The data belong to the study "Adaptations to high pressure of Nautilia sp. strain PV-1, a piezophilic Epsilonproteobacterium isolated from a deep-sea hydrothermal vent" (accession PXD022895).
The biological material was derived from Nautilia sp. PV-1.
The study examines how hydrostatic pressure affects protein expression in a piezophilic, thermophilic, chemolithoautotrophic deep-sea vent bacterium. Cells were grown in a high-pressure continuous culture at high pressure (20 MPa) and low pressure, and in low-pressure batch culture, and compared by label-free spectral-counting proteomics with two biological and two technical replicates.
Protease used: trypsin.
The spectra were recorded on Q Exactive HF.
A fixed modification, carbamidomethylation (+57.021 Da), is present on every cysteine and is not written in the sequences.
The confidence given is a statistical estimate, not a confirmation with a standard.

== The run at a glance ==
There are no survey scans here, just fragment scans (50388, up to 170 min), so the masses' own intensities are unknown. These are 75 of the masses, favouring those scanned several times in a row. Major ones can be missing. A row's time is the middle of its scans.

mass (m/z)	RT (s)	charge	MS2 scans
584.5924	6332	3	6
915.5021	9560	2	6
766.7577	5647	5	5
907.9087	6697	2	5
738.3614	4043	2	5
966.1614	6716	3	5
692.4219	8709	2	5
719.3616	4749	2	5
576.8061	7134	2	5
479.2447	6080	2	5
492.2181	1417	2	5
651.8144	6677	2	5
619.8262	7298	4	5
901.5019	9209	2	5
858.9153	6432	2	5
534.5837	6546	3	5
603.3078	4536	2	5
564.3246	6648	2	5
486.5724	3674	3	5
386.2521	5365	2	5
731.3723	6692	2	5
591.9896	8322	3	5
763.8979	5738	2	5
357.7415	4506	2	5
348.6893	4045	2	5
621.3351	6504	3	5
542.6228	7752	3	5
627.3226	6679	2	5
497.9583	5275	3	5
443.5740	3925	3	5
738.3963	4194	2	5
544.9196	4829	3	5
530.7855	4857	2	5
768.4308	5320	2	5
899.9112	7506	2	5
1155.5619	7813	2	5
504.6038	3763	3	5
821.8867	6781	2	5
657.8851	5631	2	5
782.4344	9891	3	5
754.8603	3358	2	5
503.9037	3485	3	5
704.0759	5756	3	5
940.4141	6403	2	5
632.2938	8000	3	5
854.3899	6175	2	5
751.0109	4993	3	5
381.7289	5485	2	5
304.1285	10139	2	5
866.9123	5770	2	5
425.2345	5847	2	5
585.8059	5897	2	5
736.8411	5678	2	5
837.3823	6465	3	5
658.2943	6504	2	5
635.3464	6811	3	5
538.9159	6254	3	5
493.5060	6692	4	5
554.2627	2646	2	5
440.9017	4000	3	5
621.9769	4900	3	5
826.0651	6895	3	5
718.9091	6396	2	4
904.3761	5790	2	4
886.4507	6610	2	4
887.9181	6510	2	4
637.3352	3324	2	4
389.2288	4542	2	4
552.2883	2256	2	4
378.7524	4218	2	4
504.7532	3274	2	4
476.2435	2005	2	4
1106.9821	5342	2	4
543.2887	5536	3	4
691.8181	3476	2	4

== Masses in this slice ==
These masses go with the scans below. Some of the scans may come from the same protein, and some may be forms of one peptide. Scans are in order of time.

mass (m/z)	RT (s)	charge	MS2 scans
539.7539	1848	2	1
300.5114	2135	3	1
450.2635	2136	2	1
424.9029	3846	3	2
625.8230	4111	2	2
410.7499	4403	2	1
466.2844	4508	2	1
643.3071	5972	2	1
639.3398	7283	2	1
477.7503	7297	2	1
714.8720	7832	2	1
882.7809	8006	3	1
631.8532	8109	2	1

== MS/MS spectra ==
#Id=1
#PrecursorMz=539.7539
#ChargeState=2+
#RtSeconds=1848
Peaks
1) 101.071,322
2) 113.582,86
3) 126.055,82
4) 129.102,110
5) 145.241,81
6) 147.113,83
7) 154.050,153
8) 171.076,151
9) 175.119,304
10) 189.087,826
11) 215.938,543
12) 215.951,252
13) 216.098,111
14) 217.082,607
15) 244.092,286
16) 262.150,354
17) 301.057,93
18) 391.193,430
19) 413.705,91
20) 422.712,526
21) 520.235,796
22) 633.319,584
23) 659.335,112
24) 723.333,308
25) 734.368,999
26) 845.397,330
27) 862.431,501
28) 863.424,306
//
Proposed sequence: SEQTLEESR
Probability: 0.99
From: Flagellar M-ring protein (fliF, B9LA40, Nautilia profundicola)
What each peak is:
101.071  Imm-Q
175.119  y(1)
189.087  a(2)
217.082  b(2)
262.150  y(2)
391.193  y(3)
422.712  y(7)-H2O 2+
520.235  y(4)
633.319  y(5)
734.368  y(6)
845.397  y(7)-NH3
862.431  y(7)

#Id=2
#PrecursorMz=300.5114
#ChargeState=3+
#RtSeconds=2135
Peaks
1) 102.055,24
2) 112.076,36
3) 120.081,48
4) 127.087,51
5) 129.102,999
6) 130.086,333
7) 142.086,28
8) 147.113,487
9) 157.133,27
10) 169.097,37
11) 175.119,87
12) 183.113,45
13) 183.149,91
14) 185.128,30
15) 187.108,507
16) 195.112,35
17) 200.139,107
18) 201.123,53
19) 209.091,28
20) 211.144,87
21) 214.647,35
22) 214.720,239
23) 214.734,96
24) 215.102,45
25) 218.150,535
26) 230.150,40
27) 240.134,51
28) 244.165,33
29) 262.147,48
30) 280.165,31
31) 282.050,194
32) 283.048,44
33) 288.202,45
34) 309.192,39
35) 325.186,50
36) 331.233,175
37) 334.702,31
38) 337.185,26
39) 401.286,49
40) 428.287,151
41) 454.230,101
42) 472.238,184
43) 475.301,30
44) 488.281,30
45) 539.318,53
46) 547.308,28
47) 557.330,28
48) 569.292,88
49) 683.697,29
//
Proposed sequence: DVKEPLAK
Probability: 0.99
From: Flagellar M-ring protein (fliF, B9LA40, Nautilia profundicola)
What each peak is:
102.055  Imm-E
129.102  y(1)-H2O
130.086  y(1)-NH3
147.113  y(1)
157.133  int. LA-CO
183.149  int. PL-CO
185.128  int. LA
187.108  a(2)
200.139  y(2)-H2O
201.123  y(2)-NH3
211.144  int. PL
214.647  y(4) 2+
215.102  b(2)
218.150  y(2)
325.186  b(3)-H2O
331.233  y(3)
334.702  y(6)-NH3 2+
428.287  y(4)
454.230  b(4)-H2O
472.238  b(4)
539.318  y(5)-H2O
557.330  y(5)
569.292  b(5)

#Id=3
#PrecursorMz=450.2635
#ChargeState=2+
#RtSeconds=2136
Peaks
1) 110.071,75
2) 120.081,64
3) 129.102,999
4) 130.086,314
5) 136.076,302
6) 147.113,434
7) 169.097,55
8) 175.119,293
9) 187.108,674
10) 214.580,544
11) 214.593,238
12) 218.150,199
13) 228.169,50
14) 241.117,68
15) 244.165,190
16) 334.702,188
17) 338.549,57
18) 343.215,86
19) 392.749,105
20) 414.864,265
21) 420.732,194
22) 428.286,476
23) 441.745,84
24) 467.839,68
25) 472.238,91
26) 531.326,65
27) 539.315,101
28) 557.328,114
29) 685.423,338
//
Same neutral mass as scan 2, at another charge and at about the same time. Recurring here: scan 2's b(4), y(1), y(2), y(4) and y(5).
Proposed sequence: DVKEPLAK
Probability: 0.99
From: Flagellar M-ring protein (fliF, B9LA40, Nautilia profundicola)
What each peak is:
129.102  y(1)-H2O
130.086  y(1)-NH3
147.113  y(1)
187.108  a(2)
218.150  y(2)
228.169  int. VK
334.702  y(6)-NH3 2+
343.215  y(6) 2+
392.749  y(7) 2+
428.286  y(4)
441.745  p-NH3 2+
472.238  b(4)
539.315  y(5)-H2O
557.328  y(5)
685.423  y(6)

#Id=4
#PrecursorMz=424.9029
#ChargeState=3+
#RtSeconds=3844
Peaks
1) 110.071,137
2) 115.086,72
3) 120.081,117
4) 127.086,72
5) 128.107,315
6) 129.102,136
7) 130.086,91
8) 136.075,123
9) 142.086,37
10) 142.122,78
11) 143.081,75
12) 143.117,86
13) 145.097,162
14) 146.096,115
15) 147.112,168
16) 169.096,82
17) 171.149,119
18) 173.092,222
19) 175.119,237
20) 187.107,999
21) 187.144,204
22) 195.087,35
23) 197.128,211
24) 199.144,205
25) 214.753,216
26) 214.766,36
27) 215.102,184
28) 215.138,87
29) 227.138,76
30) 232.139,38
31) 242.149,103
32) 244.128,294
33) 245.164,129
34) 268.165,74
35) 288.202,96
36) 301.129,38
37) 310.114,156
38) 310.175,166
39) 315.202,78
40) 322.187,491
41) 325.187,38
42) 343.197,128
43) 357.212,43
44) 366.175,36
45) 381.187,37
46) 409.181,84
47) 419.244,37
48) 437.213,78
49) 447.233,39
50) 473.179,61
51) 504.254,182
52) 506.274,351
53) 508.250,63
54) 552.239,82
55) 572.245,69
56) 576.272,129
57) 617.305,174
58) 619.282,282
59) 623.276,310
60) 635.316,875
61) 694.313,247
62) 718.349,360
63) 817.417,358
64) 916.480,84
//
Proposed sequence: ITAAVVVDGHYK
Probability: 0.99
From: Flagellar M-ring protein (fliF, B9LA40, Nautilia profundicola)
What each peak is:
110.071  Imm-H
129.102  y(1)-H2O
130.086  y(1)-NH3
136.075  Imm-Y
147.112  y(1)
187.144  a(2)
197.128  b(2)-H2O
215.138  b(2)
242.149  int. AAV
244.128  int. TAA
268.165  b(3)-H2O
310.114  int. DGH
310.175  y(2)
343.197  int. TAAV
357.212  b(4)
409.181  int. VDGH
447.233  y(3)
473.179  int. DGHY
504.254  y(4)
619.282  y(5)
718.349  y(6)
817.417  y(7)
916.480  y(8)

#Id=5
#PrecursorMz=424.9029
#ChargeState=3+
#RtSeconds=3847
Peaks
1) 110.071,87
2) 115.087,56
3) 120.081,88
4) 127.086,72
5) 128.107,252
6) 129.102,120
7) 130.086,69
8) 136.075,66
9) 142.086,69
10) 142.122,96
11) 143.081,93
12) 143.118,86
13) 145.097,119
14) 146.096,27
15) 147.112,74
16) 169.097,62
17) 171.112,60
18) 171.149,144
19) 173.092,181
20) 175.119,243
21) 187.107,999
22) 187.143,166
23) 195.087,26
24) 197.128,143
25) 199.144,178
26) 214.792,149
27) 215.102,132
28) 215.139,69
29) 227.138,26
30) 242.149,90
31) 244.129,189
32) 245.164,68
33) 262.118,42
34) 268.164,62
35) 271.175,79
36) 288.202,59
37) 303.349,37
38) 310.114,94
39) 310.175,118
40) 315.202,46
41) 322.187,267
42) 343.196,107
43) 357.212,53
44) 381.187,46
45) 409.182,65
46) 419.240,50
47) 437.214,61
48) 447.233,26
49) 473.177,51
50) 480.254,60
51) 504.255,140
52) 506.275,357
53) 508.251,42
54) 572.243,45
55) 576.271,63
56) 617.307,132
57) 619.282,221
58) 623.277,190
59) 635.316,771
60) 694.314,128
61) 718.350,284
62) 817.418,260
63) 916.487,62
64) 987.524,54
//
The same precursor as scan 4 and at about the same time. Shared peaks include that scan's y(1), y(2), y(3), y(4), y(5), y(6), y(7) and y(8).
Proposed sequence: ITAAVVVDGHYK
Probability: 0.99
From: Flagellar M-ring protein (fliF, B9LA40, Nautilia profundicola)
What each peak is:
110.071  Imm-H
129.102  y(1)-H2O
130.086  y(1)-NH3
136.075  Imm-Y
147.112  y(1)
187.143  a(2)
197.128  b(2)-H2O
215.139  b(2)
242.149  int. AAV
244.129  int. TAA
268.164  b(3)-H2O
310.114  int. DGH
310.175  y(2)
343.196  int. TAAV
357.212  b(4)
409.182  int. VDGH
447.233  y(3)
473.177  int. DGHY
504.255  y(4)
619.282  y(5)
718.350  y(6)
817.418  y(7)
916.487  y(8)
987.524  y(9)

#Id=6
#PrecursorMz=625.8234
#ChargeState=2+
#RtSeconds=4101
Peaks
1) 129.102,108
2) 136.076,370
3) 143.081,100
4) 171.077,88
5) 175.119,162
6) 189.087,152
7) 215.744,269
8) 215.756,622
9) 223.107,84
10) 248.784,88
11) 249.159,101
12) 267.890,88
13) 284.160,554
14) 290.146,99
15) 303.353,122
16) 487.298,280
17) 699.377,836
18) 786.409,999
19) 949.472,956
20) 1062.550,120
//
Proposed sequence: STIYSPDNVVR
Probability: 0.99
From: Flagellar M-ring protein (fliF, B9LA40, Nautilia profundicola)
What each peak is:
136.076  Imm-Y
171.077  b(2)-H2O
175.119  y(1)
189.087  b(2)
284.160  b(3)-H2O
487.298  y(4)
699.377  y(6)
786.409  y(7)
949.472  y(8)
1062.550  y(9)

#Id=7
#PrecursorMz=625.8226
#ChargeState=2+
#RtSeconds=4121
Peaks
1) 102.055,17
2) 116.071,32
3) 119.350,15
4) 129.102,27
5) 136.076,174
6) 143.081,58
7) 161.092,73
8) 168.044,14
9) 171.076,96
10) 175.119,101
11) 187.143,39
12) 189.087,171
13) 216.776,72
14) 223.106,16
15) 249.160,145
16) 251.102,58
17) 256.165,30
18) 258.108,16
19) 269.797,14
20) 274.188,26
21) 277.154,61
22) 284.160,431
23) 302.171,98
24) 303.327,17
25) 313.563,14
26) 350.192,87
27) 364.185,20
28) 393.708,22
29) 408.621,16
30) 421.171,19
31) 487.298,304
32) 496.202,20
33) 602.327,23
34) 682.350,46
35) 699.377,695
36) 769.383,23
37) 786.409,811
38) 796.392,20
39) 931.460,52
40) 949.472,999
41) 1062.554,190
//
The same precursor as scan 6 and at about the same time. Recurring here: that scan's b(2), y(1), y(4), y(6), y(7), y(8) and y(9).
Proposed sequence: STIYSPDNVVR
Probability: 0.99
From: Flagellar M-ring protein (fliF, B9LA40, Nautilia profundicola)
What each peak is:
136.076  Imm-Y
161.092  a(2)
171.076  b(2)-H2O
175.119  y(1)
189.087  b(2)
223.106  int. YS-CO
249.160  int. IY-CO
251.102  int. YS
274.188  y(2)
277.154  int. IY
284.160  b(3)-H2O
302.171  b(3)
350.192  y(6) 2+
364.185  int. IYS
393.708  y(7) 2+
487.298  y(4)
602.327  y(5)
682.350  y(6)-NH3
699.377  y(6)
769.383  y(7)-NH3
786.409  y(7)
931.460  y(8)-H2O
949.472  y(8)
1062.554  y(9)

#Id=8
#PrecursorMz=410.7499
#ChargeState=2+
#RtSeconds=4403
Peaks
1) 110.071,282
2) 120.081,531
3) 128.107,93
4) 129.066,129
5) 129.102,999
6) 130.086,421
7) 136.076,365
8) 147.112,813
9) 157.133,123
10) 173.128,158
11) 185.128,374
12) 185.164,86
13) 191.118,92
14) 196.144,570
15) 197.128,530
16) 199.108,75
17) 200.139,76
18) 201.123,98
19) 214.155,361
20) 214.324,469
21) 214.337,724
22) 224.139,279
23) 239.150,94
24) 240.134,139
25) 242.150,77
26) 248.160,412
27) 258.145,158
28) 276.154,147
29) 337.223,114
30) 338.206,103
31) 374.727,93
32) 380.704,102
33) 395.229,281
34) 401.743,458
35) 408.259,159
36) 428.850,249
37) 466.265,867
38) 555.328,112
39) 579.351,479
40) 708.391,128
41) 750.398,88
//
Proposed sequence: QIIAFTK
Probability: 0.95
From: Flagellar M-ring protein (fliF, B9LA40, Nautilia profundicola)
What each peak is:
120.081  Imm-F
129.102  y(1)-H2O
130.086  y(1)-NH3
147.112  y(1)
157.133  int. IA-CO
185.128  int. IA
214.155  a(2)
224.139  b(2)-H2O
242.150  b(2)
248.160  y(2)
337.223  b(3)-H2O
338.206  b(3)-NH3
395.229  y(3)
401.743  p-H2O 2+
408.259  b(4)-H2O
466.265  y(4)
555.328  b(5)-H2O
579.351  y(5)

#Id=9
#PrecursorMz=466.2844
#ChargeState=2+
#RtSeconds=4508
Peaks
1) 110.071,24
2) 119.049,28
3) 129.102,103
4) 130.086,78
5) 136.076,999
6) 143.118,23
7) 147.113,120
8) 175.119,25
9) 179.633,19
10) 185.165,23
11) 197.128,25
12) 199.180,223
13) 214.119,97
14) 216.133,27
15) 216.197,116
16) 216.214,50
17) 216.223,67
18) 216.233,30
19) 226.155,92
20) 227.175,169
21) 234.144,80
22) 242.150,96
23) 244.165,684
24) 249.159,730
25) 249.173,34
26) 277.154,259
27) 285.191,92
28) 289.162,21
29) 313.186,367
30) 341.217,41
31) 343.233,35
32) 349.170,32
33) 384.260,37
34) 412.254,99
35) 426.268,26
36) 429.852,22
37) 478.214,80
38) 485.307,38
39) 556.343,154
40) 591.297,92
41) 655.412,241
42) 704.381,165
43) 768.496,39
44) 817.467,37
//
Proposed sequence: YLVAAAVPK
Probability: 0.99
From: Flagellar M-ring protein (fliF, B9LA40, Nautilia profundicola)
What each peak is:
129.102  y(1)-H2O
130.086  y(1)-NH3
136.076  Imm-Y
147.113  y(1)
197.128  int. VP
214.119  int. AAA
226.155  y(2)-H2O
242.150  int. VAA
244.165  y(2)
249.159  a(2)
277.154  b(2)
313.186  int. VAAA
343.233  y(3)
485.307  y(5)
556.343  y(6)
655.412  y(7)
768.496  y(8)

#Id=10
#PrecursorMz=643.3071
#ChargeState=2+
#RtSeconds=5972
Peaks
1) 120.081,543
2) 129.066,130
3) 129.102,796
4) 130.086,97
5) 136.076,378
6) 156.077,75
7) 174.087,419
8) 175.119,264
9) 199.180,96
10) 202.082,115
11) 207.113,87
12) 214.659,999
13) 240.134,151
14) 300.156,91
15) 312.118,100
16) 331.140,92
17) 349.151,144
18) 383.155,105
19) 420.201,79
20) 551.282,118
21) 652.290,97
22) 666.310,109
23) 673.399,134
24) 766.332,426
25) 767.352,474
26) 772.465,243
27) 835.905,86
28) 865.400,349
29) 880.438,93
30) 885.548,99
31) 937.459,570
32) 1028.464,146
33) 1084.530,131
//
Proposed sequence: NSFGITDFEQK
Probability: 0.99
From: Flagellar M-ring protein (fliF, B9LA40, Nautilia profundicola)
What each peak is:
120.081  Imm-F
129.102  y(1)-H2O
130.086  y(1)-NH3
174.087  a(2)
202.082  b(2)
331.140  b(3)-H2O
349.151  b(3)
551.282  y(4)
666.310  y(5)
767.352  y(6)
880.438  y(7)
937.459  y(8)
1084.530  y(9)

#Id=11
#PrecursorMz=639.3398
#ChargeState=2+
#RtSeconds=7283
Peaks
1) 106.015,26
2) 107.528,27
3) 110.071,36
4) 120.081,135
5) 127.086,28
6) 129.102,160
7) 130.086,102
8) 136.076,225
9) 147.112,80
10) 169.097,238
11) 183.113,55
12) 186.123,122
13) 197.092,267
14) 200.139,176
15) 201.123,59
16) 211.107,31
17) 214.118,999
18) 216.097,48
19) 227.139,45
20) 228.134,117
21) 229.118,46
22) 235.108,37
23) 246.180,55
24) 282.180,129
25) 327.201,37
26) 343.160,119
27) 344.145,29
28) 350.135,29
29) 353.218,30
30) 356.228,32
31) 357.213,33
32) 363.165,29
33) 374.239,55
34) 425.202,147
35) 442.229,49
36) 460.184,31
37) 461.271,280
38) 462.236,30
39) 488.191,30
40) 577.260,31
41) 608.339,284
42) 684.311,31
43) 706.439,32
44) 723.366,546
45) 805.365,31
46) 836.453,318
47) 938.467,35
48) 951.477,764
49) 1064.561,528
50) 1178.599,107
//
Proposed sequence: VNLDIDFSQVK
Probability: 0.99
From: Flagellar M-ring protein (fliF, B9LA40, Nautilia profundicola)
What each peak is:
120.081  Imm-F
129.102  y(1)-H2O
130.086  y(1)-NH3
147.112  y(1)
186.123  a(2)
197.092  b(2)-NH3
200.139  int. NL-CO
201.123  int. LD-CO
214.118  b(2)
216.097  int. SQ
228.134  int. NL
229.118  int. LD
235.108  int. FS
246.180  y(2)
327.201  b(3)
343.160  int. NLD
344.145  int. DID
350.135  int. DFS
356.228  y(3)-H2O
357.213  y(3)-NH3
363.165  int. FSQ
374.239  y(3)
425.202  b(4)-NH3
442.229  b(4)
461.271  y(4)
462.236  int. FSQV
608.339  y(5)
723.366  y(6)
836.453  y(7)
951.477  y(8)
1064.561  y(9)
1178.599  y(10)

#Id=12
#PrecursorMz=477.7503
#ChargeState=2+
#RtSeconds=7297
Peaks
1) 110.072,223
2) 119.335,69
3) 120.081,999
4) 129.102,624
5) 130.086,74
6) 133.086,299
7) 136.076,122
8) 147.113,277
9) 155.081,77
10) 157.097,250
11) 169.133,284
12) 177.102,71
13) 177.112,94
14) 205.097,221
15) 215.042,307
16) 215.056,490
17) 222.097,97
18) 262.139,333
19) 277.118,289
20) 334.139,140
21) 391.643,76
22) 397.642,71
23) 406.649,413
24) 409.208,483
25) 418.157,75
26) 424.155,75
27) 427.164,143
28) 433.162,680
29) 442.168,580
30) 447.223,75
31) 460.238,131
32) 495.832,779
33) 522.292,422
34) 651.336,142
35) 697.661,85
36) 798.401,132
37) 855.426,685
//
Proposed sequence: VGFELFDK
Probability: 0.99
From: Flagellar M-ring protein (fliF, B9LA40, Nautilia profundicola)
What each peak is:
120.081  Imm-F
129.102  a(2)
130.086  y(1)-NH3
147.113  y(1)
157.097  b(2)
177.102  int. GF-CO
205.097  int. GF
262.139  y(2)
277.118  int. FE
334.139  int. GFE
409.208  y(3)
447.223  int. GFEL
522.292  y(4)
651.336  y(5)
798.401  y(6)
855.426  y(7)

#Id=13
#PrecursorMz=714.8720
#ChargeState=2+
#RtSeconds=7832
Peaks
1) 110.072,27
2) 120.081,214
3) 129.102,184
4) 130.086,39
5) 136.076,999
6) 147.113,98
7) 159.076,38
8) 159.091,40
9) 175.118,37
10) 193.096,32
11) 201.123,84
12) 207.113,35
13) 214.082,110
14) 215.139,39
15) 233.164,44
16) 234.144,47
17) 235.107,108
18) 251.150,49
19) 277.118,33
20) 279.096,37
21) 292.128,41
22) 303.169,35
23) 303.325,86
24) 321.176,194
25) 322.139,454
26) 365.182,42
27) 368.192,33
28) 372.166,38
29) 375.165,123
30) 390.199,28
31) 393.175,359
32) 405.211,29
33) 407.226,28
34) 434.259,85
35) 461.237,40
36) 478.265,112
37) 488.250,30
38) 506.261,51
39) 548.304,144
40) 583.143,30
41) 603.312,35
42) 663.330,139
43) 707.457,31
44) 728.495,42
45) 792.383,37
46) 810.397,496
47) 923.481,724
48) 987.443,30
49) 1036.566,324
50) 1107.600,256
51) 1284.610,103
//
Proposed sequence: TGYAILFDNLSSK
Probability: 0.99
From: Flagellar M-ring protein (fliF, B9LA40, Nautilia profundicola)
What each peak is:
120.081  Imm-F
129.102  y(1)-H2O
130.086  y(1)-NH3
136.076  Imm-Y
147.113  y(1)
159.076  b(2)
201.123  int. LS
207.113  int. YA-CO
234.144  y(2)
235.107  int. YA
292.128  int. GYA
303.169  y(3)-H2O
321.176  y(3)
322.139  b(3)
365.182  a(4)
375.165  b(4)-H2O
393.175  b(4)
405.211  int. GYAI
434.259  y(4)
478.265  a(5)
488.250  b(5)-H2O
506.261  b(5)
548.304  y(5)
663.330  y(6)
792.383  y(7)-H2O
810.397  y(7)
923.481  y(8)
1036.566  y(9)
1107.600  y(10)

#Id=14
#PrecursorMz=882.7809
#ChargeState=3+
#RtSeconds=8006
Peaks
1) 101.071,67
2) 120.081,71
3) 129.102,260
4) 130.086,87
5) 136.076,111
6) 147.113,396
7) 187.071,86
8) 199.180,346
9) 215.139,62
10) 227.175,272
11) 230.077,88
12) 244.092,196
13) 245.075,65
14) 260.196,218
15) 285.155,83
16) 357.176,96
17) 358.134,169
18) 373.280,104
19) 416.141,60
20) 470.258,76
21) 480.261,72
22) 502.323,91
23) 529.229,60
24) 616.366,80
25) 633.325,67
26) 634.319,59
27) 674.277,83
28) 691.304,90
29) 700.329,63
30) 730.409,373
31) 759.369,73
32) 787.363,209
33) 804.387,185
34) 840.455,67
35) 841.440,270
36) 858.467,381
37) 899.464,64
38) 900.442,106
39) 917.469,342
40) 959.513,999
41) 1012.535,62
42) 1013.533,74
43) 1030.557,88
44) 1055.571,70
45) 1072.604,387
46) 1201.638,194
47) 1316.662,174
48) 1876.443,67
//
Proposed sequence: IIDQYGNLLGENDELTQNNELLK
Probability: 0.99
From: Flagellar M-ring protein (fliF, B9LA40, Nautilia profundicola)
What each peak is:
101.071  Imm-Q
129.102  y(1)-H2O
130.086  y(1)-NH3
136.076  Imm-Y
147.113  y(1)
187.071  int. GE
199.180  a(2)
215.139  int. LT
227.175  b(2)
230.077  int. ND
244.092  int. DQ
245.075  int. DE
260.196  y(2)
285.155  int. GNL
357.176  int. IDQ
358.134  int. NNE
373.280  y(3)
416.141  int. GEND
470.258  b(4)
480.261  y(8) 2+
502.323  y(4)
616.366  y(5)
633.325  b(5)
730.409  y(6)
787.363  b(7)-NH3
804.387  b(7)
840.455  y(7)-H2O
841.440  y(7)-NH3
858.467  y(7)
899.464  b(8)-H2O
900.442  b(8)-NH3
917.469  b(8)
959.513  y(8)
1012.535  b(9)-H2O
1013.533  b(9)-NH3
1030.557  b(9)
1055.571  y(9)-NH3
1072.604  y(9)
1201.638  y(10)
1316.662  y(11)

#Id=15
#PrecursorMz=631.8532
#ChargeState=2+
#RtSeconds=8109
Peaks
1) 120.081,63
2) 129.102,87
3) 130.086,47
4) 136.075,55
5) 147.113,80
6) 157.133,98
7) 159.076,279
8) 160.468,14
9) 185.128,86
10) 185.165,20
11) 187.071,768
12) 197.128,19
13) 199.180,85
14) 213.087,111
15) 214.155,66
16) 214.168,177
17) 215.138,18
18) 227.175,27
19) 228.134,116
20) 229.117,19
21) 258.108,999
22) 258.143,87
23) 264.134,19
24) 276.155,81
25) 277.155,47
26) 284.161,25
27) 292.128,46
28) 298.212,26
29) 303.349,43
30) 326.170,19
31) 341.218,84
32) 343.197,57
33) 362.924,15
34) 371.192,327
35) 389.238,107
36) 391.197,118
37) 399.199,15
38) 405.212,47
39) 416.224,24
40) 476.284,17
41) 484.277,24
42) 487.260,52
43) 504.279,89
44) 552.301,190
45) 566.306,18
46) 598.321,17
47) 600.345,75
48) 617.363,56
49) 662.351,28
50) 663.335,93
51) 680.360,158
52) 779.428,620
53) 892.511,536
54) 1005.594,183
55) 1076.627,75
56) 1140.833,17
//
Proposed sequence: none found

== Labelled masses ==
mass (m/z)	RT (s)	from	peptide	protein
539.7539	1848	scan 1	SEQTLEESR	fliF
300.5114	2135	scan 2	DVKEPLAK	fliF
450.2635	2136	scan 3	DVKEPLAK	fliF
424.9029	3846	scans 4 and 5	ITAAVVVDGHYK	fliF
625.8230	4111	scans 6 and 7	STIYSPDNVVR	fliF
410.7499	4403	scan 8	QIIAFTK	fliF
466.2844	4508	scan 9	YLVAAAVPK	fliF
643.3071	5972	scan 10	NSFGITDFEQK	fliF
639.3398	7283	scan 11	VNLDIDFSQVK	fliF
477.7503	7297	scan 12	VGFELFDK	fliF
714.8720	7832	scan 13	TGYAILFDNLSSK	fliF
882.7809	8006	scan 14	IIDQYGNLLGENDELTQNNELLK	fliF
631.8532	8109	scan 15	unlabelled	-

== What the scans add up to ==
- Scans 1, 2, 3, 4, 5, 6, 7, 8, 9, 10, 11, 12, 13 and 14: 11 peptides of Flagellar M-ring protein (fliF, B9LA40, Nautilia profundicola). These scans cover residues 9-15, 51-63, 112-130, 197-205, 213-235, 270-280, 283-302, 352-359 and 363-374 of its 561 residues.